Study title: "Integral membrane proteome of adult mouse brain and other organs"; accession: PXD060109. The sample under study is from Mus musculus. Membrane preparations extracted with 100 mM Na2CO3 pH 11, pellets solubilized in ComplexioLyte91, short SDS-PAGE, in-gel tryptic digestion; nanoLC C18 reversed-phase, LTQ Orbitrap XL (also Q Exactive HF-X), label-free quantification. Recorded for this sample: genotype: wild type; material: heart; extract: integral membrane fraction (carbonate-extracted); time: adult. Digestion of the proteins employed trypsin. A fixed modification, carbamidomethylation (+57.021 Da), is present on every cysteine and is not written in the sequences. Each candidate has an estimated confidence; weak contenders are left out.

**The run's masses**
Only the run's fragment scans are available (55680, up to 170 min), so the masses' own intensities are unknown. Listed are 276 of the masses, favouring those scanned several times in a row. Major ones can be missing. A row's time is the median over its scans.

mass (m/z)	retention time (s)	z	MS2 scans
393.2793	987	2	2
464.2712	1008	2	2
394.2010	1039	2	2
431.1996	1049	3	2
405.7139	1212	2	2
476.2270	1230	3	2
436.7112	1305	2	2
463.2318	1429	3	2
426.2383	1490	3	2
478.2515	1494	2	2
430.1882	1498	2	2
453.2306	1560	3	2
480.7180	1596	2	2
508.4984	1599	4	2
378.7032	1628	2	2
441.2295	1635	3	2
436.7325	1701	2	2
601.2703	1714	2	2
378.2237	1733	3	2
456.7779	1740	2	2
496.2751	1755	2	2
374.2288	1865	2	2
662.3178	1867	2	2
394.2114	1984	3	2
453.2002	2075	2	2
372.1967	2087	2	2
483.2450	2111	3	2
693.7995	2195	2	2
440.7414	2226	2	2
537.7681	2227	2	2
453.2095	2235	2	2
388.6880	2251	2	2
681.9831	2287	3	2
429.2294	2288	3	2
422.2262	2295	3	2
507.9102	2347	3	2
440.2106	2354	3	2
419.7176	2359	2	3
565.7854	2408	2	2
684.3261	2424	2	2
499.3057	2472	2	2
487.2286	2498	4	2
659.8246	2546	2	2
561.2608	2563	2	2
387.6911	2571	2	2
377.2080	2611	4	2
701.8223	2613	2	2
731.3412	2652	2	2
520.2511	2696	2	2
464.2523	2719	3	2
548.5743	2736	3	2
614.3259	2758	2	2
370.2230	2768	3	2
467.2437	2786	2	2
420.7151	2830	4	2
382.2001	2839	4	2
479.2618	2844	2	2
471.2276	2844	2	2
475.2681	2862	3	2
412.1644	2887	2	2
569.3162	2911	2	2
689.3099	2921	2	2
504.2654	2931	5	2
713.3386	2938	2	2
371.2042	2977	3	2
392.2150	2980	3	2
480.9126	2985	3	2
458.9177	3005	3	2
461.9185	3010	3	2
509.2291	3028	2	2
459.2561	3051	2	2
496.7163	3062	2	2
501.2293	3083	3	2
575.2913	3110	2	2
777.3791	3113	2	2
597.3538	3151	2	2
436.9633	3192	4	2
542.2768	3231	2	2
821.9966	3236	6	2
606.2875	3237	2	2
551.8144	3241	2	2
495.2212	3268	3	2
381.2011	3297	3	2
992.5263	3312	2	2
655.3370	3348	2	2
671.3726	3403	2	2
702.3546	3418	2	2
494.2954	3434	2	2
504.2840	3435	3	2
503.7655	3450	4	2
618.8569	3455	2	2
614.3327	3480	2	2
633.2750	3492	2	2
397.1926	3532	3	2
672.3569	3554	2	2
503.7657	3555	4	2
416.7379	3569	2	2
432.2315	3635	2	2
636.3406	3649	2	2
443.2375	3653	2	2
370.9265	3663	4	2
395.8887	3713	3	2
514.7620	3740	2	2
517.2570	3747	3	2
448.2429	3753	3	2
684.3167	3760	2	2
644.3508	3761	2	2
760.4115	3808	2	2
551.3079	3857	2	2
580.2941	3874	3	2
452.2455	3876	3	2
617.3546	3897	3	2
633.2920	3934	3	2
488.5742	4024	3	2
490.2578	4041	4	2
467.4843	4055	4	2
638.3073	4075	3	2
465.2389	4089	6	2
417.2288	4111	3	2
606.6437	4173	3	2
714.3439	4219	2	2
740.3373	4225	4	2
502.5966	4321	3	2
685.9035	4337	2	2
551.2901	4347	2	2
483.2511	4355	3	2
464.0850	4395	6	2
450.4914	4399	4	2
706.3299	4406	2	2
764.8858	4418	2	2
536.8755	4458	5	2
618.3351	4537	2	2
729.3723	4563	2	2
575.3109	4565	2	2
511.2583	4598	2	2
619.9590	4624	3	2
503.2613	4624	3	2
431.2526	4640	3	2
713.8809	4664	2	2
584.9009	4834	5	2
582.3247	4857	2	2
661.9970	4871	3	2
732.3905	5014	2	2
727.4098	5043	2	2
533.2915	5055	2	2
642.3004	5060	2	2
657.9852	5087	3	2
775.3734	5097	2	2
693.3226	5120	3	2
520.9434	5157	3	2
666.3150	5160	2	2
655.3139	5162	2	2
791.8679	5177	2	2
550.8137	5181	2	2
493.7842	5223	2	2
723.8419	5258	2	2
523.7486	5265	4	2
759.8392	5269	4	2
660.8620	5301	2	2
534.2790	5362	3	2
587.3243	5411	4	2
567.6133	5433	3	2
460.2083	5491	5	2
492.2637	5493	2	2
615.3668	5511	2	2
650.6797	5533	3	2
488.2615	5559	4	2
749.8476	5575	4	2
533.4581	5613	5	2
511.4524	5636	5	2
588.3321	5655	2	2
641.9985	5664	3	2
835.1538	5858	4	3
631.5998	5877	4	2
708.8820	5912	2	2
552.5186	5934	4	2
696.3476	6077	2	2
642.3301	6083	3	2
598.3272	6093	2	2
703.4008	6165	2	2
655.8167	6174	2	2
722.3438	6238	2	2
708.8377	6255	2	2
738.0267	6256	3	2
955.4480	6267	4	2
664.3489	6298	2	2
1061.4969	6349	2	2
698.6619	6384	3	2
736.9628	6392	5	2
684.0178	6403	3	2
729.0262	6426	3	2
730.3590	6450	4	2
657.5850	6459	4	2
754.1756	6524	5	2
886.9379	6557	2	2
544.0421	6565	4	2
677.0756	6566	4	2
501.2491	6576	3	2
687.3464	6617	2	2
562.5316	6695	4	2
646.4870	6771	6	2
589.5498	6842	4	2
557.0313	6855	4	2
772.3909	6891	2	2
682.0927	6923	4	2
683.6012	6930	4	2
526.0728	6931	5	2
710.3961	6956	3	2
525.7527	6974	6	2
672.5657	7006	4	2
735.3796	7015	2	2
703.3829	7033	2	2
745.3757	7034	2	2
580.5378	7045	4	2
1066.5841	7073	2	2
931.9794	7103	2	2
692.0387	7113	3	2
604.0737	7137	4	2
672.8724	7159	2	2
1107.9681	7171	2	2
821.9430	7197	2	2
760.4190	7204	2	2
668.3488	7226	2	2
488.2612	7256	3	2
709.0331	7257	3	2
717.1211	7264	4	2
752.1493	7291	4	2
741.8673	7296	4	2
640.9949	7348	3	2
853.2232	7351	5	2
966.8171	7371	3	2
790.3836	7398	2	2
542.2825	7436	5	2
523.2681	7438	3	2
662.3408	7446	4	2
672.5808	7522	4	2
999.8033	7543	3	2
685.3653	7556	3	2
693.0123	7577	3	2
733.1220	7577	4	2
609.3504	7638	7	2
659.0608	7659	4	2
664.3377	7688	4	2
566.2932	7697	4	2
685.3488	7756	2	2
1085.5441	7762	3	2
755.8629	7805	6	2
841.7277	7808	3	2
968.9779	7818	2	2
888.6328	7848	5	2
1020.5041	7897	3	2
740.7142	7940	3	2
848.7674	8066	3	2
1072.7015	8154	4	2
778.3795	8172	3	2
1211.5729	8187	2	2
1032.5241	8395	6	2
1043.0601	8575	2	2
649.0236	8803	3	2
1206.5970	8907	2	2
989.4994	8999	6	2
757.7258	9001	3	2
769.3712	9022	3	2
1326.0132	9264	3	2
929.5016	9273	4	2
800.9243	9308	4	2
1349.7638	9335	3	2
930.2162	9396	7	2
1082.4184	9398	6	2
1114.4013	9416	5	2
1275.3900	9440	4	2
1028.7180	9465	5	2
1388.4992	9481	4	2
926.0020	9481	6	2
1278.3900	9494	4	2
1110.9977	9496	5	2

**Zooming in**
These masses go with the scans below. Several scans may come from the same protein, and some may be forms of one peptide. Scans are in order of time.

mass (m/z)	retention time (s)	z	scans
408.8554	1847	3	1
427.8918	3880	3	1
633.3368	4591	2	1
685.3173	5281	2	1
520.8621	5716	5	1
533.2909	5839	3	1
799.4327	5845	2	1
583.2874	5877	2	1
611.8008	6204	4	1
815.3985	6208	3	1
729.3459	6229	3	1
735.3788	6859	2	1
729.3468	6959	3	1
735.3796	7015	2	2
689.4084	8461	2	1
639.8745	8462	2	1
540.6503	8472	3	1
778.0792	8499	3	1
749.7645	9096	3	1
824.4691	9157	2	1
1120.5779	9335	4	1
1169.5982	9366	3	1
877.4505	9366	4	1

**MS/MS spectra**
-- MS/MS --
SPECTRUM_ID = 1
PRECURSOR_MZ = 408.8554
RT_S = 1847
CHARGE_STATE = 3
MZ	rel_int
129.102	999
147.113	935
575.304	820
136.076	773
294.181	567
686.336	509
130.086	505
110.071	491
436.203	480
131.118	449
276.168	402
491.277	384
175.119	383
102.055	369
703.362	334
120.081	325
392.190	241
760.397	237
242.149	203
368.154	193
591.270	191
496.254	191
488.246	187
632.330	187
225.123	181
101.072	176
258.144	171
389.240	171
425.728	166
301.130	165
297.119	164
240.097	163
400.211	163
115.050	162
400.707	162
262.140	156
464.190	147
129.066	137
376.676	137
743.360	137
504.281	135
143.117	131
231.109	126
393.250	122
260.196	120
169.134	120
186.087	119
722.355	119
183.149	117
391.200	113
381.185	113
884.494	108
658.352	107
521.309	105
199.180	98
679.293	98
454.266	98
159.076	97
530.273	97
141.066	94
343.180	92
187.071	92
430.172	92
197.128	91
Ions assigned: 147.113 [y(1)], 262.140 [y(2)], 436.203 [y(4)], 632.330 [y(6)], 381.185 [y(7)++], 464.190 [b(3)], 297.119 [b(4)++], 129.102 [y(1)-H2O], 130.086 [y(1)-NH3], 743.360 [y(7)-H2O], 430.172 [internal YHE], 102.055 [imm E], 110.071 [imm H], 136.076 [imm Y]
Interpretation: YYHEPVSSDK
Match probability: 0.98

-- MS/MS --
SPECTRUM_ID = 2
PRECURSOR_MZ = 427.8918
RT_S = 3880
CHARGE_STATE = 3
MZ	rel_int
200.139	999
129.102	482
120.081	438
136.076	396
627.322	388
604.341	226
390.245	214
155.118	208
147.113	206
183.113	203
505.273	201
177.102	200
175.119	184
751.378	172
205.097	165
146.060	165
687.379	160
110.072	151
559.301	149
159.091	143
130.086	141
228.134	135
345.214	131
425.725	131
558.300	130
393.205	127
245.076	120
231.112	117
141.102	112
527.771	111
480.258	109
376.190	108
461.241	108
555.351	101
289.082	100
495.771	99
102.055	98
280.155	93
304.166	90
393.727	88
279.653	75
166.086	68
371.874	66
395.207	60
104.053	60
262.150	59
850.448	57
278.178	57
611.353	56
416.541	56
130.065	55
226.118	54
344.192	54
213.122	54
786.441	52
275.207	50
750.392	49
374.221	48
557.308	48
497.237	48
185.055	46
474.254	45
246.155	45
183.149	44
Ions assigned: 147.113 [y(1)], 390.245 [y(3)], 505.273 [y(4)], 604.341 [y(5)], 751.378 [y(6)], 376.190 [y(6)++], 850.448 [y(7)], 425.725 [y(7)++], 527.771 [y(9)++], 228.134 [b(2)], 129.102 [y(1)-H2O], 130.086 [y(1)-NH3], 687.379 [y(6)-CH4SO], 344.192 [y(6)-CH4SO++], 393.727 [y(7)-CH4SO++], 495.771 [y(9)-CH4SO++], 200.139 [a(2)], 304.166 [internal GFV], 104.053 [imm M], 120.081 [imm F]
Interpretation: NIGFVM(+15.99)VDSRK
Match probability: 0.99

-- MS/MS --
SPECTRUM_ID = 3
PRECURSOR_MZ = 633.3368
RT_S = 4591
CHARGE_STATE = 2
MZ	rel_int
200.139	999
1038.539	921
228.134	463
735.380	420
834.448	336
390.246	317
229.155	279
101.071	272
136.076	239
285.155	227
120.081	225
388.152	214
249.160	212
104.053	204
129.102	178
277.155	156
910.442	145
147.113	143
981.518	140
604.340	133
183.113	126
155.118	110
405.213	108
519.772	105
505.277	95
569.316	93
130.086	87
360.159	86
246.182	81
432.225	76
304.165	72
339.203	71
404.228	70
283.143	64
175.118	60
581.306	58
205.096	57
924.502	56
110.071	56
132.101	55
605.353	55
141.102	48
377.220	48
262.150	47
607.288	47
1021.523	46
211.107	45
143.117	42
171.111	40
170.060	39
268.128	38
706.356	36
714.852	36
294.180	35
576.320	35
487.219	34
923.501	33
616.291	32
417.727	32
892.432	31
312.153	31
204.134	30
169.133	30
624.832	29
Against scan 2, this peptide measures about 15.99 Da lighter. The peaks in common include that scan's b(2), y(1), y(3), y(4) and y(5). Moved by the same mass, divided by the ion's charge: that scan's y(6) to 735.380, y(7) to 834.448, y(7)++ to 417.727, y(9)++ to 519.772.
Ions assigned: 147.113 [y(1)], 390.246 [y(3)], 505.277 [y(4)], 604.340 [y(5)], 735.380 [y(6)], 834.448 [y(7)], 417.727 [y(7)++], 981.518 [y(8)], 1038.539 [y(9)], 519.772 [y(9)++], 576.320 [y(10)++], 228.134 [b(2)], 285.155 [b(3)], 432.225 [b(4)], 129.102 [y(1)-H2O], 130.086 [y(1)-NH3], 1021.523 [y(9)-NH3], 211.107 [b(2)-NH3], 268.128 [b(3)-NH3], 200.139 [a(2)], 404.228 [a(4)], 143.117 [internal IG-CO], 171.111 [internal IG], 205.096 [internal GF], 304.165 [internal GFV], 104.053 [imm M], 120.081 [imm F]
Interpretation: NIGFVMVDSRK
Match probability: 0.99

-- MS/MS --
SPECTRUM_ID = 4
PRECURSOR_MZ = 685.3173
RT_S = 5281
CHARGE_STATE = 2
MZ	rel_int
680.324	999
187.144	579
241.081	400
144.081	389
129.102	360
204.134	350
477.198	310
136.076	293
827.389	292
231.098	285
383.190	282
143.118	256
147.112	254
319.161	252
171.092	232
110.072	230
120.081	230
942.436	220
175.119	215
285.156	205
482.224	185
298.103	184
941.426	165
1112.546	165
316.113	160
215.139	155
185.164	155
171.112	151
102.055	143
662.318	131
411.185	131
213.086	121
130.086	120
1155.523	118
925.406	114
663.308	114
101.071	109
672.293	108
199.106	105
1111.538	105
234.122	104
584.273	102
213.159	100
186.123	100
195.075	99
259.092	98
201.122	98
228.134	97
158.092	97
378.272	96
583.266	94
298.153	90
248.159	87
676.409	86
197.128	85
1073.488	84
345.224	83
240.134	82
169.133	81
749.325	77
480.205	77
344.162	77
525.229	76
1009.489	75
Ions assigned: 147.112 [y(1)], 204.134 [y(2)], 319.161 [y(3)], 482.224 [y(4)], 583.266 [y(5)], 680.324 [y(6)], 827.389 [y(7)], 941.426 [y(8)], 1111.538 [y(10)], 259.092 [b(2)], 316.113 [b(3)], 129.102 [y(1)-H2O], 130.086 [y(1)-NH3], 186.123 [y(2)-H2O], 662.318 [y(6)-H2O], 241.081 [b(2)-H2O], 298.103 [b(3)-H2O], 411.185 [b(4)-H2O], 525.229 [b(5)-H2O], 672.293 [b(6)-H2O], 102.055 [a(1)], 231.098 [a(2)], 143.118 [internal GL-CO], 171.112 [internal GL], 199.106 [internal PT], 228.134 [internal LN], 285.156 [internal GLN], 477.198 [internal PTYD], 120.081 [imm F], 136.076 [imm Y]
Interpretation: EEGLNFPTYDGK
Match probability: 0.99

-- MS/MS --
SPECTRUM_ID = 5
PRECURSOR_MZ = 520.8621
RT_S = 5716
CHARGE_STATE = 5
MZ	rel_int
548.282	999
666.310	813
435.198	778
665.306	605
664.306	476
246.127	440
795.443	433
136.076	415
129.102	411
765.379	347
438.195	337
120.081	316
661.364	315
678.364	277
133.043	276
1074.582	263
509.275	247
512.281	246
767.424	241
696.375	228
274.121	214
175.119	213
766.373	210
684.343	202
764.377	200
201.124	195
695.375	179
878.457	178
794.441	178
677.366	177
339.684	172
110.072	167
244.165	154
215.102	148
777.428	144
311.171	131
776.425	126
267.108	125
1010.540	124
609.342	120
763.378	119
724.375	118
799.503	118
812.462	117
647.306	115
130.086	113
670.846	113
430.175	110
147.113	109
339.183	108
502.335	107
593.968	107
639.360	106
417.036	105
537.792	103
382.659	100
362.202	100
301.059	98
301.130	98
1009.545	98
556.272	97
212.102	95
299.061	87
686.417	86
Ions assigned: 147.113 [y(1)], 362.202 [y(3)], 878.457 [y(8)], 1074.582 [y(10)], 537.792 [y(10)++], 670.846 [y(12)++], 556.272 [y(14)+++], 593.968 [y(15)+++], 647.306 [y(16)+++], 435.198 [b(3)], 548.282 [b(4)], 661.364 [b(5)], 129.102 [y(1)-H2O], 130.086 [y(1)-NH3], 430.175 [internal YHE], 110.072 [imm H], 133.043 [imm C(cam)], 136.076 [imm Y]
Interpretation: RYDLLCLYYHEPVSSDKVSQK
Match probability: 0.99
Apparently also in the isolation window: VPTPNVSVVDLTCR, charge 3, m/z 519.61; its peaks: 175.119 [y(1)], 509.275 [b(5)], 664.306 [y(5)], 695.375 [b(7)], 763.378 [y(6)], 794.441 [b(8)]

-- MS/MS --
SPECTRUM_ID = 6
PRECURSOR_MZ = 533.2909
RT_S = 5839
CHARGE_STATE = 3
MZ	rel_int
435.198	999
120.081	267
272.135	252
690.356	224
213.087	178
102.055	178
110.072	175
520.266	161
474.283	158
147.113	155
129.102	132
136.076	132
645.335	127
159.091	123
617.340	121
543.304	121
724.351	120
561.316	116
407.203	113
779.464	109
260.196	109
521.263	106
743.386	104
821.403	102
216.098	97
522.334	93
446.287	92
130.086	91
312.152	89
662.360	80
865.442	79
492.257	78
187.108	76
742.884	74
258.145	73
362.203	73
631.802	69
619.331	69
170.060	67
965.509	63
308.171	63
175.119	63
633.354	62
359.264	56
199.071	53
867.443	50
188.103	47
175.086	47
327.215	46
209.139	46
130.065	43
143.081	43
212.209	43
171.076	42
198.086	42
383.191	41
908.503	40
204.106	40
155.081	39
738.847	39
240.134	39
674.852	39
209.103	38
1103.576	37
Ions assigned: 147.113 [y(1)], 260.196 [y(2)], 359.264 [y(3)], 522.334 [y(4)], 779.464 [y(7)], 908.503 [y(8)], 327.215 [b(3)], 474.283 [b(4)], 561.316 [b(5)], 690.356 [b(6)], 129.102 [y(1)-H2O], 130.086 [y(1)-NH3], 543.304 [b(5)-H2O], 446.287 [a(4)], 662.360 [a(6)], 240.134 [internal GSL-H2O], 258.145 [internal GSL], 102.055 [imm E], 120.081 [imm F], 136.076 [imm Y]
Interpretation: RLGFSEEGSLYVLK
Match probability: 0.99
Apparently also in the isolation window: RDYPLPDVAHVTMLSASQK, charge 4, m/z 532.78; its peaks: 272.135 [b(2)], 362.203 [y(3)], 435.198 [b(3)], 633.354 [y(6)], 645.335 [b(5)], 865.442 [y(8)]

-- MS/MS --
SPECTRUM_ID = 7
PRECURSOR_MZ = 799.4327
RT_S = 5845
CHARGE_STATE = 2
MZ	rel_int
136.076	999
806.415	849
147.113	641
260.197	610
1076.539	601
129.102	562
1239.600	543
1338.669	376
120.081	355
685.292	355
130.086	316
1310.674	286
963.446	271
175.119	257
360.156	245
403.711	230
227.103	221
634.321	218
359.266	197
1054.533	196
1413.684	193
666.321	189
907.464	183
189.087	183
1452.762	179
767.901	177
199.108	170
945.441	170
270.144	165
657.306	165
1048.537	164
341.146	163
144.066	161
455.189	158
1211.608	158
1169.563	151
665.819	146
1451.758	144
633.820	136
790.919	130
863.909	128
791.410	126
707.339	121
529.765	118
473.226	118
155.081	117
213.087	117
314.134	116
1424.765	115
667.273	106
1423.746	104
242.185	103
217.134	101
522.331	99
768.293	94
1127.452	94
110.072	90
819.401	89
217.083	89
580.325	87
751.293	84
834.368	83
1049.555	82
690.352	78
The same neutral mass as scan 6, at another charge and at about the same time. The peaks in common include scan 6's b(6), y(1), y(2), y(3) and y(4).
Ions assigned: 147.113 [y(1)], 260.197 [y(2)], 359.266 [y(3)], 522.331 [y(4)], 690.352 [b(6)], 819.401 [b(7)], 963.446 [b(9)], 1076.539 [b(10)], 1239.600 [b(11)], 1338.669 [b(12)], 1451.758 [b(13)], 129.102 [y(1)-H2O], 130.086 [y(1)-NH3], 242.185 [y(2)-H2O], 1310.674 [y(12)-H2O], 1423.746 [y(13)-H2O], 945.441 [b(9)-H2O], 473.226 [b(9)-H2O++], 529.765 [b(10)-H2O++], 791.410 [a(7)], 1048.537 [a(10)], 1211.608 [a(11)], 790.919 [p-NH3++], 189.087 [internal SE-CO], 217.083 [internal SE], 120.081 [imm F], 136.076 [imm Y], 1452.762 [b(13) 13C]
Interpretation: RLGFSEEGSLYVLK
Match probability: 0.99

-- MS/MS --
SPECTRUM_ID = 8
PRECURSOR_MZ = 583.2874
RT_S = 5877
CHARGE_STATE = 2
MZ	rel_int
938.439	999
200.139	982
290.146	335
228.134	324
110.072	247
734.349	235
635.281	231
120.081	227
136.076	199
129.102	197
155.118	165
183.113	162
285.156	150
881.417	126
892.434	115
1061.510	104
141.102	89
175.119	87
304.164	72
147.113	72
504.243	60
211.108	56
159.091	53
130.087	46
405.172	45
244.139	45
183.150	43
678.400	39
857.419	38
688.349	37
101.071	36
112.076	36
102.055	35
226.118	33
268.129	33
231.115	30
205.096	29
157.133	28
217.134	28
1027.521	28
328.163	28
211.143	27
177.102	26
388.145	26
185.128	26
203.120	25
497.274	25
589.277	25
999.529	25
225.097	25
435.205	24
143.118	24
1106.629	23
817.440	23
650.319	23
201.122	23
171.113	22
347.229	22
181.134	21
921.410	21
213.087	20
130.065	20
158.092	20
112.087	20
Compared with scan 3, this peptide measures about 100.10 Da lighter. The peaks in common include that scan's b(2) and b(3). Moved by the same mass: scan 3's y(3) to 290.146 (y(2) here), y(4) to 405.172 (y(3) here), y(5) to 504.243 (y(4) here), y(6) to 635.281 (y(5) here), y(7) to 734.349 (y(6) here).
Ions assigned: 175.119 [y(1)], 290.146 [y(2)], 405.172 [y(3)], 504.243 [y(4)], 635.281 [y(5)], 734.349 [y(6)], 881.417 [y(7)], 938.439 [y(8)], 228.134 [b(2)], 285.156 [b(3)], 158.092 [y(1)-NH3], 388.145 [y(3)-NH3], 921.410 [y(8)-NH3], 211.108 [b(2)-NH3], 268.129 [b(3)-NH3], 200.139 [a(2)], 143.118 [internal IG-CO], 171.113 [internal IG], 177.102 [internal GF-CO], 203.120 [internal VM-CO], 205.096 [internal GF], 231.115 [internal VM], 304.164 [internal GFV], 435.205 [internal GFVM], 112.087 [imm R-NH3], 120.081 [imm F]
Interpretation: NIGFVMVDS(+27.99)R
Match probability: 0.90

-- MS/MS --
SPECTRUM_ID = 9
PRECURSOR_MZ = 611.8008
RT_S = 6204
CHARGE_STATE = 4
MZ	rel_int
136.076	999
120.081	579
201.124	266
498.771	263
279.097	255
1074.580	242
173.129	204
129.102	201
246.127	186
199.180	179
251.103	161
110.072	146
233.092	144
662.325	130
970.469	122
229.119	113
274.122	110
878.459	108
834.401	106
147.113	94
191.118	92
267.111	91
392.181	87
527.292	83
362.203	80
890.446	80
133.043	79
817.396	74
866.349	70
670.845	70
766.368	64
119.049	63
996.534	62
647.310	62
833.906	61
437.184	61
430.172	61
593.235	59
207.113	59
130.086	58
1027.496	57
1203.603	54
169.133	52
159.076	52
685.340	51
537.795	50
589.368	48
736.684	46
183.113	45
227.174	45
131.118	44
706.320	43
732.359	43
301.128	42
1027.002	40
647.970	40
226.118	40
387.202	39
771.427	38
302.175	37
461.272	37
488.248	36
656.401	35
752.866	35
Against scan 5, this peptide measures about 156.10 Da lighter. Recurring here: scan 5's y(1), y(3), y(8), y(10), y(10)++, y(12)++ and y(16)+++. Shifted by that mass: that scan's b(3) to 279.097 (b(2) here), b(4) to 392.181 (b(3) here).
Ions assigned: 147.113 [y(1)], 362.203 [y(3)], 461.272 [y(4)], 589.368 [y(5)], 878.459 [y(8)], 1074.580 [y(10)], 537.795 [y(10)++], 670.845 [y(12)++], 833.906 [y(14)++], 890.446 [y(15)++], 970.469 [y(16)++], 647.310 [y(16)+++], 1027.002 [y(17)++], 279.097 [b(2)], 392.181 [b(3)], 129.102 [y(1)-H2O], 130.086 [y(1)-NH3], 662.325 [y(12)-NH3++], 251.103 [a(2)], 199.180 [internal LL-CO], 201.124 [internal DL-CO], 227.174 [internal LL], 229.119 [internal DL], 246.127 [internal LC-CO], 267.111 [internal HE], 274.122 [internal LC], 301.128 [internal YH], 430.172 [internal YHE], 437.184 [internal CLY], 593.235 [internal YYHE], 110.072 [imm H], 133.043 [imm C(cam)], 136.076 [imm Y], 834.401 [y(14)++ 13C], 1027.496 [y(17)++ 13C]
Interpretation: YDLLCLYYHEPVSSDKVSQK
Match probability: 0.99

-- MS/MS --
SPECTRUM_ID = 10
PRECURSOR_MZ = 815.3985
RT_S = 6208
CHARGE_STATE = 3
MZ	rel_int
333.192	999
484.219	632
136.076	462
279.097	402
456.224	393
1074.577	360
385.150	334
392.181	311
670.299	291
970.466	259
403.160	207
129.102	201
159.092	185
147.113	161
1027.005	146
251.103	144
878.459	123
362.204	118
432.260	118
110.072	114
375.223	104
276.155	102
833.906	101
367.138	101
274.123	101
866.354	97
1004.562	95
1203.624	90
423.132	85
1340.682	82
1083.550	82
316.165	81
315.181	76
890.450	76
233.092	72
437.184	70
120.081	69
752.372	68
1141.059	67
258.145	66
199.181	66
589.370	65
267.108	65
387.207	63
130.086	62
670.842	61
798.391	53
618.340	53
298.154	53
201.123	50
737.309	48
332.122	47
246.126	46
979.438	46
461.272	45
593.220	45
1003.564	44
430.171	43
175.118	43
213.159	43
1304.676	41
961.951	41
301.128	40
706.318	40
The same neutral mass as scan 9, in a different charge state and at about the same time. The peaks in common include that scan's y(5), y(8), y(10), y(12)++, y(14)++, y(15)++, y(16)++ and y(17)++.
Ions assigned: 147.113 [y(1)], 362.204 [y(3)], 461.272 [y(4)], 589.370 [y(5)], 878.459 [y(8)], 1074.577 [y(10)], 1203.624 [y(11)], 1340.682 [y(12)], 670.842 [y(12)++], 752.372 [y(13)++], 833.906 [y(14)++], 890.450 [y(15)++], 970.466 [y(16)++], 1027.005 [y(17)++], 1083.550 [y(18)++], 1141.059 [y(19)++], 279.097 [b(2)], 392.181 [b(3)], 129.102 [y(1)-H2O], 130.086 [y(1)-NH3], 258.145 [y(2)-NH3], 387.207 [y(7)-H2O++], 961.951 [y(16)-NH3++], 251.103 [a(2)], 246.126 [internal LC-CO], 267.108 [internal HE], 274.123 [internal LC], 301.128 [internal YH], 430.171 [internal YHE], 437.184 [internal CLY], 110.072 [imm H], 136.076 [imm Y]
Interpretation: YDLLCLYYHEPVSSDKVSQK
Match probability: 0.99

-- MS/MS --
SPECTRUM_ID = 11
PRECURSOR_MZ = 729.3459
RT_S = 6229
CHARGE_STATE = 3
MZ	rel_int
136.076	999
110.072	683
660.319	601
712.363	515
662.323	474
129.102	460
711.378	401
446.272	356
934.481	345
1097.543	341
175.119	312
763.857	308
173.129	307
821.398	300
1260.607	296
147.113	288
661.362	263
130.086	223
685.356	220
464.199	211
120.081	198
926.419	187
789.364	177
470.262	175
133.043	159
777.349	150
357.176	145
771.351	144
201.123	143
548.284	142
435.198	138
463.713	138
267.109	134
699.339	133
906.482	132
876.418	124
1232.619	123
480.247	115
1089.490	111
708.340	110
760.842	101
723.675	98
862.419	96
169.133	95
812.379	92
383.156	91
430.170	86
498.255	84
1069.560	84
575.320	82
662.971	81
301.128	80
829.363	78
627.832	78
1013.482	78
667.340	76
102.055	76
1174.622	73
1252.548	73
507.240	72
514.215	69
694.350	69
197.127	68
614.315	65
Ions assigned: 147.113 [y(1)], 464.199 [y(4)], 660.319 [y(6)], 789.364 [y(7)], 926.419 [y(8)], 463.713 [y(8)++], 1089.490 [y(9)], 1252.548 [y(10)], 876.418 [y(14)++], 435.198 [b(3)], 548.284 [b(4)], 661.362 [b(5)], 821.398 [b(6)], 934.481 [b(7)], 1097.543 [b(8)], 1260.607 [b(9)], 699.339 [b(10)++], 763.857 [b(11)++], 812.379 [b(12)++], 129.102 [y(1)-H2O], 130.086 [y(1)-NH3], 771.351 [y(7)-H2O], 906.482 [a(7)], 1232.619 [a(9)], 723.675 [p-NH3+++], 169.133 [internal PV-CO], 197.127 [internal PV], 267.109 [internal HE], 301.128 [internal YH], 430.170 [internal YHE], 514.215 [internal PVSS(+27.99)D], 102.055 [imm E], 110.072 [imm H], 133.043 [imm C(cam)], 136.076 [imm Y]
Interpretation: RYDLLCLYYHEPVSS(+27.99)DK
Match probability: 0.45
Other candidates: RYDLLCLYYHEPVS(+27.99)SDK, 0.45
Too few site-determining ions to place the modification firmly.

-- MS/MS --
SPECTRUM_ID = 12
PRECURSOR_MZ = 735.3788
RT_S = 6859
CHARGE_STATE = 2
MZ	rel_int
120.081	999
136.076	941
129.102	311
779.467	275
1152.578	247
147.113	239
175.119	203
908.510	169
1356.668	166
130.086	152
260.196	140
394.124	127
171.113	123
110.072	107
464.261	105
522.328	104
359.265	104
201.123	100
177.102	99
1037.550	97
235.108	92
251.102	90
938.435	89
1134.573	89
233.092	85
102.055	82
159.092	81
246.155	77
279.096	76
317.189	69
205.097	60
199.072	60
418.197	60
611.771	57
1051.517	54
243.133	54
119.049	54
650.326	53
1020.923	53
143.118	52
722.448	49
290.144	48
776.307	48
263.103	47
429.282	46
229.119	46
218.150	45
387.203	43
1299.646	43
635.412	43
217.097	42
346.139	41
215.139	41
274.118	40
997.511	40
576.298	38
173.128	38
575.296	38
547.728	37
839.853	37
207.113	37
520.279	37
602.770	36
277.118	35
Against scan 7, the neutral mass is about 128.11 Da lighter. Recurring here: that scan's y(1), y(2), y(3) and y(4).
Ions assigned: 147.113 [y(1)], 260.196 [y(2)], 359.265 [y(3)], 522.328 [y(4)], 635.412 [y(5)], 722.448 [y(6)], 779.467 [y(7)], 908.510 [y(8)], 1037.550 [y(9)], 1152.578 [y(10)], 1299.646 [y(11)], 650.326 [y(11)++], 1356.668 [y(12)], 171.113 [b(2)], 129.102 [y(1)-H2O], 130.086 [y(1)-NH3], 1134.573 [y(10)-H2O], 143.118 [a(2)], 173.128 [internal SL-CO], 177.102 [internal GF-CO], 201.123 [internal SL], 205.097 [internal GF], 235.108 [internal FS(+27.99)-CO], 263.103 [internal FS(+27.99)], 102.055 [imm E], 120.081 [imm F], 136.076 [imm Y]
Interpretation: LGFS(+27.99)EEGSLYVLK
Match probability: 0.90

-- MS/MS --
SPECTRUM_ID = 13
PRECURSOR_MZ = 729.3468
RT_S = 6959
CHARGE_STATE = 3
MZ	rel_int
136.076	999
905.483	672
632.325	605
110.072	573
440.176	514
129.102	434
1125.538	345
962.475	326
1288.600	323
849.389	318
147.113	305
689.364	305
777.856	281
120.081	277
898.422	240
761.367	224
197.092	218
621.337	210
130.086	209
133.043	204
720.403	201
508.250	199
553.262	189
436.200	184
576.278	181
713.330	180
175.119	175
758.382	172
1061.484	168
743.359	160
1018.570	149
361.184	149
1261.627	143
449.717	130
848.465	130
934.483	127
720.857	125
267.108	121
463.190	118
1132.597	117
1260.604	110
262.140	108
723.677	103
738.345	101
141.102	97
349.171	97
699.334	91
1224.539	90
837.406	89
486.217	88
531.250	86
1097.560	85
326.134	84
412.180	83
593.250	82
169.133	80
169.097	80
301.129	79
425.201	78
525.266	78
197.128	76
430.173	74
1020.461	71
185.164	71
Ions assigned: 147.113 [y(1)], 262.140 [y(2)], 349.171 [y(3)], 436.200 [y(4)], 632.325 [y(6)], 761.367 [y(7)], 898.422 [y(8)], 449.717 [y(8)++], 1061.484 [y(9)], 531.250 [y(9)++], 1224.539 [y(10)], 463.190 [b(3)], 576.278 [b(4)], 689.364 [b(5)], 849.389 [b(6)], 425.201 [b(6)++], 962.475 [b(7)], 1125.538 [b(8)], 1288.600 [b(9)], 713.330 [b(10)++], 777.856 [b(11)++], 1020.461 [b(16)++], 129.102 [y(1)-H2O], 130.086 [y(1)-NH3], 743.359 [y(7)-H2O], 934.483 [a(7)], 1260.604 [a(9)], 723.677 [p-NH3+++], 169.133 [internal PV-CO], 197.128 [internal PV], 267.108 [internal HE], 301.129 [internal YH], 430.173 [internal YHE], 486.217 [internal PVSSD], 110.072 [imm H], 133.043 [imm C(cam)], 136.076 [imm Y]
Interpretation: (+27.99)-RYDLLCLYYHEPVSSDK
Match probability: 0.40

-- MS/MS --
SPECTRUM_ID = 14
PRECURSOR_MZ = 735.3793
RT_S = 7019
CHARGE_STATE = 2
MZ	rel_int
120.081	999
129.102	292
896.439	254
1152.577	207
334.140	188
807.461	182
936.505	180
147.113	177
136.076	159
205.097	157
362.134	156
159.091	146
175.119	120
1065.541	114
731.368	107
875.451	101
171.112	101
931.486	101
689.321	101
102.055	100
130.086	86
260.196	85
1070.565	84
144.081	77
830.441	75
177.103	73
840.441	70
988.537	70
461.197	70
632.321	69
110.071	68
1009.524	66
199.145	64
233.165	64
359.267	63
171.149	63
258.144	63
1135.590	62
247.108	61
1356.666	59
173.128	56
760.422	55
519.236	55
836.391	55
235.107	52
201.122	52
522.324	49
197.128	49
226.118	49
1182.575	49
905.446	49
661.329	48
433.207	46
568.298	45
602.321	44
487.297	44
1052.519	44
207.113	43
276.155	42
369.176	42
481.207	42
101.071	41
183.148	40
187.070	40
Same precursor as scan 12, but 3 min later. A modification may sit on another residue here, which would move the fragments between the two sites. Shared peaks include scan 12's b(2), y(1), y(2), y(3), y(4), y(10) and y(12).
Ions assigned: 147.113 [y(1)], 260.196 [y(2)], 359.267 [y(3)], 522.324 [y(4)], 807.461 [y(7)], 936.505 [y(8)], 1065.541 [y(9)], 1152.577 [y(10)], 1356.666 [y(12)], 171.112 [b(2)], 129.102 [y(1)-H2O], 130.086 [y(1)-NH3], 102.055 [imm E], 120.081 [imm F], 136.076 [imm Y]
Interpretation: LGFSEEGS(+27.99)LYVLK
Match probability: 0.85

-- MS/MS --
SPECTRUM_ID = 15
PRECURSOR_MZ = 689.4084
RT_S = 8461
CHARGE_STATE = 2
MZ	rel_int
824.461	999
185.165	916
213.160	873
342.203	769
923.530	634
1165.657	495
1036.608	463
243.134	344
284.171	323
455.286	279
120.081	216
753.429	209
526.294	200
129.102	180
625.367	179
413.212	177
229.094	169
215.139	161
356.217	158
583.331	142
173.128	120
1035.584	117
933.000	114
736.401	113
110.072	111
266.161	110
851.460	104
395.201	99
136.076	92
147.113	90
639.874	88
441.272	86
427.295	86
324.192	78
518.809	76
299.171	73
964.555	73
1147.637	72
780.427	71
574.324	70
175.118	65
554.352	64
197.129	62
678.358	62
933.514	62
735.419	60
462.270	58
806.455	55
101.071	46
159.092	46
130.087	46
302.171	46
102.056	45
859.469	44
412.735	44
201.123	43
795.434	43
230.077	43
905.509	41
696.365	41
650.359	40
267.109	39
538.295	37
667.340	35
Ions assigned: 147.113 [y(1)], 284.171 [y(2)], 413.212 [y(3)], 526.294 [y(4)], 625.367 [y(5)], 753.429 [y(6)], 824.461 [y(7)], 412.735 [y(7)++], 923.530 [y(8)], 462.270 [y(8)++], 1036.608 [y(9)], 518.809 [y(9)++], 1165.657 [y(10)], 583.331 [y(10)++], 639.874 [y(11)++], 213.160 [b(2)], 342.203 [b(3)], 455.286 [b(4)], 554.352 [b(5)], 129.102 [y(1)-H2O], 130.087 [y(1)-NH3], 266.161 [y(2)-H2O], 395.201 [y(3)-H2O], 735.419 [y(6)-H2O], 736.401 [y(6)-NH3], 806.455 [y(7)-H2O], 1147.637 [y(10)-H2O], 574.324 [y(10)-H2O++], 324.192 [b(3)-H2O], 185.165 [a(2)], 215.139 [internal LE-CO], 243.134 [internal LE], 267.109 [internal EH], 299.171 [internal VAQ], 356.217 [internal LEL], 101.071 [imm Q], 102.056 [imm E], 110.072 [imm H]
Interpretation: VLELVAQVLEHK
Match probability: 0.99

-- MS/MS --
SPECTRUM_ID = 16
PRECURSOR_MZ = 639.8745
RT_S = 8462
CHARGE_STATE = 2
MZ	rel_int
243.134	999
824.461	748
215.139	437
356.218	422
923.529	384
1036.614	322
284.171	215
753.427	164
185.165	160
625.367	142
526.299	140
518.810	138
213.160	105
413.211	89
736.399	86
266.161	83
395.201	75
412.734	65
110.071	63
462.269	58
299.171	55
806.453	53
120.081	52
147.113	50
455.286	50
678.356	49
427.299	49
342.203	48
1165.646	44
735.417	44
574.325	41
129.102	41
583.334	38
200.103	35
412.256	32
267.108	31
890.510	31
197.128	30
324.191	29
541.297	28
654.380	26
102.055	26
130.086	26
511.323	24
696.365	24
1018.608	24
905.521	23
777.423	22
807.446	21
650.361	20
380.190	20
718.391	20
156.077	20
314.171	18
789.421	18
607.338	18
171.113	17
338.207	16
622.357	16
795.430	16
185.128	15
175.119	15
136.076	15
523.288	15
Against scan 15, this peptide measures about 99.07 Da lighter. Shared peaks include that scan's y(7), y(7)++, y(8), y(8)++, y(9), y(9)++, y(10) and y(10)++. Moved by the same mass: scan 15's b(3) to 243.134 (b(2) here), b(4) to 356.218 (b(3) here), b(5) to 455.286 (b(4) here).
Ions assigned: 147.113 [y(1)], 284.171 [y(2)], 413.211 [y(3)], 526.299 [y(4)], 625.367 [y(5)], 753.427 [y(6)], 824.461 [y(7)], 412.734 [y(7)++], 923.529 [y(8)], 462.269 [y(8)++], 1036.614 [y(9)], 518.810 [y(9)++], 1165.646 [y(10)], 583.334 [y(10)++], 243.134 [b(2)], 356.218 [b(3)], 455.286 [b(4)], 654.380 [b(6)], 129.102 [y(1)-H2O], 130.086 [y(1)-NH3], 266.161 [y(2)-H2O], 395.201 [y(3)-H2O], 735.417 [y(6)-H2O], 736.399 [y(6)-NH3], 806.453 [y(7)-H2O], 905.521 [y(8)-H2O], 1018.608 [y(9)-H2O], 574.325 [y(10)-H2O++], 338.207 [b(3)-H2O], 215.139 [a(2)], 171.113 [internal VA], 185.165 [internal LV-CO], 200.103 [internal AQ], 213.160 [internal LV], 267.108 [internal EH], 299.171 [internal VAQ], 324.191 [internal ELV-H2O], 342.203 [internal ELV], 380.190 [internal LEH], 412.256 [internal LVAQ], 102.055 [imm E], 110.071 [imm H]
Interpretation: LELVAQVLEHK
Match probability: 0.99

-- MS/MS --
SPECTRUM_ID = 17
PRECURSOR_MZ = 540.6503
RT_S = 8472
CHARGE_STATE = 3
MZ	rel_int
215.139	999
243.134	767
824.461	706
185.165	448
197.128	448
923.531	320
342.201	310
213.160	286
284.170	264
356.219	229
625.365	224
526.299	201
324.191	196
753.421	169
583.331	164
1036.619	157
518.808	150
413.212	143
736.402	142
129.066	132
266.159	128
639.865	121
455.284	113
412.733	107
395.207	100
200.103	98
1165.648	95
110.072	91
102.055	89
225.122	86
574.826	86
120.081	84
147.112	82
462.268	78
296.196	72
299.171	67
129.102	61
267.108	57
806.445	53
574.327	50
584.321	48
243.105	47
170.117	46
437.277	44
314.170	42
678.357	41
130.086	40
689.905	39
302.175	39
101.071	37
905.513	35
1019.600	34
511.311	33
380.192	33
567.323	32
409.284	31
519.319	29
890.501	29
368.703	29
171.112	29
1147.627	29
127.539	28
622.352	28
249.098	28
Against scan 15, the neutral mass is about 242.13 Da heavier. The peaks in common include scan 15's y(7)++, y(8), y(8)++, y(9), y(9)++, y(10), y(10)++ and y(11)++. Moved by the same mass: that scan's b(2) to 455.284 (b(4) here), b(3) to 584.321 (b(5) here).
Ions assigned: 147.112 [y(1)], 284.170 [y(2)], 413.212 [y(3)], 526.299 [y(4)], 625.365 [y(5)], 753.421 [y(6)], 824.461 [y(7)], 412.733 [y(7)++], 923.531 [y(8)], 462.268 [y(8)++], 1036.619 [y(9)], 518.808 [y(9)++], 1165.648 [y(10)], 583.331 [y(10)++], 639.865 [y(11)++], 243.134 [b(2)], 342.201 [b(3)], 455.284 [b(4)], 584.321 [b(5)], 129.102 [y(1)-H2O], 130.086 [y(1)-NH3], 266.159 [y(2)-H2O], 395.207 [y(3)-H2O], 736.402 [y(6)-NH3], 368.703 [y(6)-NH3++], 806.445 [y(7)-H2O], 905.513 [y(8)-H2O], 1019.600 [y(9)-NH3], 1147.627 [y(10)-H2O], 574.327 [y(10)-H2O++], 574.826 [y(10)-NH3++], 225.122 [b(2)-H2O], 324.191 [b(3)-H2O], 437.277 [b(4)-H2O], 102.055 [a(1)], 215.139 [a(2)], 171.112 [internal VA], 185.165 [internal IV-CO], 200.103 [internal AQ], 213.160 [internal IV], 249.098 [internal EH-H2O], 267.108 [internal EH], 299.171 [internal VAQ], 356.219 [internal LEL], 380.192 [internal LEH], 101.071 [imm Q], 110.072 [imm H]
Interpretation: EIVLELVAQVLEHK
Match probability: 0.99

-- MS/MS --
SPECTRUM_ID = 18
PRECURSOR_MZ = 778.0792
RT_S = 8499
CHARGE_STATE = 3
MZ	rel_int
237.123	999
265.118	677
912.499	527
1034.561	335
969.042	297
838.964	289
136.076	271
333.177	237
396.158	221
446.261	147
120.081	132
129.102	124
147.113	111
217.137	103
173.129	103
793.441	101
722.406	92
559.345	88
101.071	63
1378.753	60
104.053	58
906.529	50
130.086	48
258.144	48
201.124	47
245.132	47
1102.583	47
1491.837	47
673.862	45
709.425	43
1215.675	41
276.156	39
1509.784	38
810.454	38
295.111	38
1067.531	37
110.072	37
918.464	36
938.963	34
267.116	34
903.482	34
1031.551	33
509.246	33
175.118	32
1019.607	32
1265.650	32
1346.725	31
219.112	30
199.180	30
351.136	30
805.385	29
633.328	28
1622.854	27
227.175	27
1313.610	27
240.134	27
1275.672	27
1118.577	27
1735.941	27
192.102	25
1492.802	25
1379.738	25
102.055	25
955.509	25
Ions assigned: 147.113 [y(1)], 276.156 [y(2)], 333.177 [y(3)], 446.261 [y(4)], 559.345 [y(5)], 722.406 [y(6)], 793.441 [y(7)], 906.529 [y(8)], 1019.607 [y(9)], 709.425 [y(12)++], 810.454 [y(14)++], 838.964 [y(15)++], 912.499 [y(16)++], 969.042 [y(17)++], 1034.561 [y(18)++], 265.118 [b(2)], 396.158 [b(3)], 509.246 [b(4)], 1313.610 [b(11)], 129.102 [y(1)-H2O], 130.086 [y(1)-NH3], 258.144 [y(2)-H2O], 237.123 [a(2)], 199.180 [internal LL-CO], 217.137 [internal ML-CO], 227.175 [internal LL], 245.132 [internal ML], 267.116 [internal YM-CO], 295.111 [internal YM], 102.055 [imm E], 104.053 [imm M], 120.081 [imm F], 136.076 [imm Y]
Interpretation: TYMLFGSDRLELLAYLLGEK
Match probability: 0.99

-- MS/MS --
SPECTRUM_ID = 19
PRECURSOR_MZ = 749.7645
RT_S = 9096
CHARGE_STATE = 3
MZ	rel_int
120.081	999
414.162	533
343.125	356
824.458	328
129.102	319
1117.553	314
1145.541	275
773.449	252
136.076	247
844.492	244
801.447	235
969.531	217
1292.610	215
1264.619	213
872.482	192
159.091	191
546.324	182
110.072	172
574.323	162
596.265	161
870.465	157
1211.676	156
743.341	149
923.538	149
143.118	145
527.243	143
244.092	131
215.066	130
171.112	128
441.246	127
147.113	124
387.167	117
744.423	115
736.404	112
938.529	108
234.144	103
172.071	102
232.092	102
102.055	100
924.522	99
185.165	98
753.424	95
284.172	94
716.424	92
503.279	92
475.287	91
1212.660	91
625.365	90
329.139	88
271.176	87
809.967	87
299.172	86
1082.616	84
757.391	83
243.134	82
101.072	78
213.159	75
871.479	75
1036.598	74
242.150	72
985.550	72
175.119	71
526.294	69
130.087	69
Against scan 17, this peptide measures about 627.34 Da heavier. Recurring here: that scan's y(1), y(2), y(4), y(5), y(6), y(7), y(8) and y(9). Moved by the same mass: that scan's b(2) to 870.465 (b(7) here), b(3) to 969.531 (b(8) here), b(4) to 1082.616 (b(9) here), b(5) to 1211.676 (b(10) here).
Ions assigned: 147.113 [y(1)], 284.172 [y(2)], 526.294 [y(4)], 625.365 [y(5)], 753.424 [y(6)], 824.458 [y(7)], 923.538 [y(8)], 1036.598 [y(9)], 387.167 [b(3)], 757.391 [b(6)], 870.465 [b(7)], 969.531 [b(8)], 1082.616 [b(9)], 1211.676 [b(10)], 129.102 [y(1)-H2O], 130.087 [y(1)-NH3], 736.404 [y(6)-NH3], 574.323 [y(10)-H2O++], 299.172 [internal VAQ], 101.072 [imm Q], 102.055 [imm E], 110.072 [imm H], 120.081 [imm F]
Interpretation: (-17.03)-QFQLKEIVLELVAQVLEHK
Match probability: 0.99

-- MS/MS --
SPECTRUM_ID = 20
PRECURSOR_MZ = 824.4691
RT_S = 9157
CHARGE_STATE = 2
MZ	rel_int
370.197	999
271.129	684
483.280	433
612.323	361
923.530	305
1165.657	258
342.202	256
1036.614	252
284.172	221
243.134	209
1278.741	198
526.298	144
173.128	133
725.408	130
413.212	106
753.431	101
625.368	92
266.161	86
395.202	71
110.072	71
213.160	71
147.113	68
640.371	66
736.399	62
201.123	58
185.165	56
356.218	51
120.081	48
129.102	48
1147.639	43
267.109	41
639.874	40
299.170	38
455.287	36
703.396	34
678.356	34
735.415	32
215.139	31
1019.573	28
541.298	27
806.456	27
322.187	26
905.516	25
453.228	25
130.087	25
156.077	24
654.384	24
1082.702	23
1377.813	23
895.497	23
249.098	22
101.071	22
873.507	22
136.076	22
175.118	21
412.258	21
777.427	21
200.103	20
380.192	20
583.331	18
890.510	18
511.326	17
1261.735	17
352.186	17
Compared with scan 17, this peptide measures about 27.99 Da heavier. Shared peaks include that scan's y(4), y(5), y(6), y(8), y(9), y(10), y(10)++ and y(11)++. Moved by the same mass: scan 17's b(2) to 271.129, b(3) to 370.197, b(4) to 483.280, b(5) to 612.323.
Ions assigned: 147.113 [y(1)], 284.172 [y(2)], 413.212 [y(3)], 526.298 [y(4)], 625.368 [y(5)], 753.431 [y(6)], 923.530 [y(8)], 1036.614 [y(9)], 1165.657 [y(10)], 583.331 [y(10)++], 1278.741 [y(11)], 639.874 [y(11)++], 1377.813 [y(12)], 271.129 [b(2)], 370.197 [b(3)], 483.280 [b(4)], 612.323 [b(5)], 725.408 [b(6)], 129.102 [y(1)-H2O], 130.087 [y(1)-NH3], 266.161 [y(2)-H2O], 395.202 [y(3)-H2O], 735.415 [y(6)-H2O], 736.399 [y(6)-NH3], 905.516 [y(8)-H2O], 1147.639 [y(10)-H2O], 352.186 [b(3)-H2O], 243.134 [a(2)], 342.202 [a(3)], 455.287 [a(4)], 185.165 [internal IV-CO], 200.103 [internal AQ], 213.160 [internal IV], 249.098 [internal EH-H2O], 267.109 [internal EH], 299.170 [internal VAQ], 356.218 [internal LEL], 380.192 [internal LEH], 412.258 [internal LVAQ], 101.071 [imm Q], 110.072 [imm H]
Interpretation: (+27.99)-EIVLELVAQVLEHK
Match probability: 0.90

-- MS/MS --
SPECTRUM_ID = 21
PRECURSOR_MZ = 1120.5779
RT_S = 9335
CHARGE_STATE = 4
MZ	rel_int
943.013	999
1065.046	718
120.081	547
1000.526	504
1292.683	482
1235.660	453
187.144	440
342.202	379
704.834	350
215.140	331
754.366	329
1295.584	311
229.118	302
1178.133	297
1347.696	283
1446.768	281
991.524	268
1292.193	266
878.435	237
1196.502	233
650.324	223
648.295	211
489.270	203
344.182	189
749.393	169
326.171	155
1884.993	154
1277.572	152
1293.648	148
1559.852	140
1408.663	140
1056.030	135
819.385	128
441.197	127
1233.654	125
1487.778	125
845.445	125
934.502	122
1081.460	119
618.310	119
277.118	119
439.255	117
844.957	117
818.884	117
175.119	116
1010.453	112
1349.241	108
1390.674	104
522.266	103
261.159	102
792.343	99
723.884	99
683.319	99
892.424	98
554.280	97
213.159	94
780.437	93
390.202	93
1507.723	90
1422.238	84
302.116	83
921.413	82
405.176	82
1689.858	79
Ions assigned: 175.119 [y(1)], 522.266 [y(4)], 650.324 [y(5)], 749.393 [y(6)], 878.435 [y(7)], 991.524 [y(8)], 1233.654 [y(10)], 1347.696 [y(11)], 1446.768 [y(12)], 723.884 [y(12)++], 1559.852 [y(13)], 780.437 [y(13)++], 844.957 [y(14)++], 1884.993 [y(16)], 943.013 [y(16)++], 1000.526 [y(17)++], 1065.046 [y(18)++], 1178.133 [y(20)++], 1235.660 [y(21)++], 1292.193 [y(22)++], 1422.238 [y(24)++], 215.140 [b(2)], 344.182 [b(3)], 792.343 [b(7)], 1010.453 [b(9)], 1196.502 [b(11)], 1295.584 [b(12)], 1408.663 [b(13)], 1507.723 [b(14)], 934.502 [y(16)-NH3++], 1056.030 [y(18)-H2O++], 326.171 [b(3)-H2O], 921.413 [b(8)-H2O], 1277.572 [b(12)-H2O], 1390.674 [b(13)-H2O], 187.144 [a(2)], 213.159 [internal VL], 229.118 [internal VE], 261.159 [internal FL], 277.118 [internal EF], 342.202 [internal LVE], 390.202 [internal IEF], 405.176 [internal GEFA], 439.255 [internal PVEI], 441.197 [internal EDPV], 489.270 [internal LVEF], 120.081 [imm F], 1292.683 [y(22)++ 13C]
Interpretation: TIEFDGEFAADVLVEFLLDLIEDPVEIVNNKLEVQAFER
Match probability: 0.99

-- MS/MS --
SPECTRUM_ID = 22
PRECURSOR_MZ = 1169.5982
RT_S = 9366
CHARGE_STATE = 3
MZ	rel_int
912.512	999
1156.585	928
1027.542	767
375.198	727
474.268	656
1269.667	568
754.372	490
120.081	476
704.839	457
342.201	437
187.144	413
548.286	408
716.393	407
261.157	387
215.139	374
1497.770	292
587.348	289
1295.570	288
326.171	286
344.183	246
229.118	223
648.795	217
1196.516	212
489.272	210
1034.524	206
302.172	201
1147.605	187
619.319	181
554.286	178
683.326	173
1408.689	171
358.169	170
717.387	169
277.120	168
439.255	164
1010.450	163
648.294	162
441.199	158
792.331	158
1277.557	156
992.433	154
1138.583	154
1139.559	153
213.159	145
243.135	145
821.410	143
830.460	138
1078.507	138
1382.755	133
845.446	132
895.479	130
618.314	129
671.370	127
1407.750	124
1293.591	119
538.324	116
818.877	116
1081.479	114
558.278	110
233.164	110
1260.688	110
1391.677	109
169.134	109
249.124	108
Against scan 21, this peptide measures about 972.51 Da lighter. The peaks in common include scan 21's b(2), b(3), b(7), b(9), b(11), b(12) and b(13). Shifted by that mass: that scan's y(12) to 474.268 (y(4) here), y(13) to 587.348 (y(5) here).
Ions assigned: 261.157 [y(2)], 375.198 [y(3)], 474.268 [y(4)], 587.348 [y(5)], 716.393 [y(6)], 912.512 [y(8)], 1027.542 [y(9)], 1156.585 [y(10)], 1269.667 [y(11)], 1382.755 [y(12)], 1497.770 [y(13)], 215.139 [b(2)], 344.183 [b(3)], 792.331 [b(7)], 1010.450 [b(9)], 1081.479 [b(10)], 1196.516 [b(11)], 1295.570 [b(12)], 1408.689 [b(13)], 358.169 [y(3)-NH3], 895.479 [y(8)-NH3], 1138.583 [y(10)-H2O], 1139.559 [y(10)-NH3], 326.171 [b(3)-H2O], 992.433 [b(9)-H2O], 1277.557 [b(12)-H2O], 187.144 [a(2)], 213.159 [internal VL], 229.118 [internal VE], 243.135 [internal IE], 249.124 [internal EF-CO], 277.120 [internal EF], 342.201 [internal LVE], 439.255 [internal PVEI], 441.199 [internal EDPV], 489.272 [internal LVEF], 538.324 [internal PVEIV], 120.081 [imm F]
Interpretation: TIEFDGEFAADVLVEFLLDLIEDPVEIVNNK
Match probability: 0.99

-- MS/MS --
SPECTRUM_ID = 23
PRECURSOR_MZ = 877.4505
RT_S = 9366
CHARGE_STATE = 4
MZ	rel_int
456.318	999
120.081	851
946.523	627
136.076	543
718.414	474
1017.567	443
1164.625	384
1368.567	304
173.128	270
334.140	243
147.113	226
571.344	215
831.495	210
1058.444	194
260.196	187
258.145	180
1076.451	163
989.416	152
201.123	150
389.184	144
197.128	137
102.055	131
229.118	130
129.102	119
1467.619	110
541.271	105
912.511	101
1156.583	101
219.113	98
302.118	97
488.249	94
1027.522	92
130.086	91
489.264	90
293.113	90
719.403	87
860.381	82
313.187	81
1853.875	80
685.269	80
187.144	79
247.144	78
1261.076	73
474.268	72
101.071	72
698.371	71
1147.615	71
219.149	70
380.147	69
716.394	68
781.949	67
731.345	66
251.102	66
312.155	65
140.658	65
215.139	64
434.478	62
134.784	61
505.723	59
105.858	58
The same neutral mass as scan 22, at another charge and at about the same time. Shared peaks include that scan's b(2), y(4), y(6), y(8) and y(10).
Ions assigned: 147.113 [y(1)], 474.268 [y(4)], 716.394 [y(6)], 912.511 [y(8)], 1156.583 [y(10)], 215.139 [b(2)], 129.102 [y(1)-H2O], 130.086 [y(1)-NH3], 197.128 [b(2)-H2O], 187.144 [a(2)], 102.055 [imm E], 120.081 [imm F]
Interpretation: TIEFDGEFAADVLVEFLLDLIEDPVEIVNNK
Match probability: 0.60
Apparently also in the isolation window: TVGMVAGDEESYEVFADLFDPVIK, charge 3, m/z 877.76; its peaks: 201.123 [b(2)], 258.145 [b(3)], 260.196 [y(2)], 389.184 [b(4)], 456.318 [y(4)], 571.344 [y(5)], 718.414 [y(6)], 831.495 [y(7)], 860.381 [b(9)], 946.523 [y(8)], 1017.567 [y(9)], 1076.451 [b(11)], 1164.625 [y(10)], 1368.567 [b(13)]

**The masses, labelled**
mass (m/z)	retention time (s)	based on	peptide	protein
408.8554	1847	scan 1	YYHEPVSSDK	Casq2
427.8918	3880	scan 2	NIGFVM(+15.99)VDSRK	Casq2
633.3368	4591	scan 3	NIGFVMVDSRK	Casq2
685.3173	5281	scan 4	EEGLNFPTYDGK	Casq2
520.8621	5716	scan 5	RYDLLCLYYHEPVSSDKVSQK	Casq2
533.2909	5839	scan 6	RLGFSEEGSLYVLK	Casq2
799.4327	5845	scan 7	RLGFSEEGSLYVLK	Casq2
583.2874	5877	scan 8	NIGFVMVDS(+27.99)R	Casq2
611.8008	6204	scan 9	YDLLCLYYHEPVSSDKVSQK	Casq2
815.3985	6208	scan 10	YDLLCLYYHEPVSSDKVSQK	Casq2
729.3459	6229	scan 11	RYDLLCLYYHEPVSS(+27.99)DK (site uncertain)	Casq2
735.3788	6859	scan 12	LGFS(+27.99)EEGSLYVLK	Casq2
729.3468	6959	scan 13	(+27.99)-RYDLLCLYYHEPVSSDK (only a guess)	Casq2, if the peptide is right
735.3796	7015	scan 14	LGFSEEGS(+27.99)LYVLK	Casq2
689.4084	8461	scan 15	VLELVAQVLEHK	Casq2
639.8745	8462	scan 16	LELVAQVLEHK	Casq2
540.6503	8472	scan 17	EIVLELVAQVLEHK	Casq2
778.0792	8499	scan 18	TYMLFGSDRLELLAYLLGEK	Gstk1
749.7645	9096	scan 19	(-17.03)-QFQLKEIVLELVAQVLEHK	Casq2
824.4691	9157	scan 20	(+27.99)-EIVLELVAQVLEHK	Casq2
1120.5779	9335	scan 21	TIEFDGEFAADVLVEFLLDLIEDPVEIVNNKLEVQAFER	Casq2
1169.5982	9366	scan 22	TIEFDGEFAADVLVEFLLDLIEDPVEIVNNK	Casq2
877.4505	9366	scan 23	TIEFDGEFAADVLVEFLLDLIEDPVEIVNNK (uncertain)	Casq2, if the peptide is right

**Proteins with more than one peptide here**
- Scans 1, 2, 3, 4, 5, 6, 7, 8, 9, 10, 11, 12, 14, 15, 16, 17, 19, 20, 21 and 22: 15 peptides of Calsequestrin-2 (Casq2, O09161). These scans cover residues 20-31, 48-98, 105-118 and 122-160 of its 415 residues. Scans 13 and 23 may belong here too.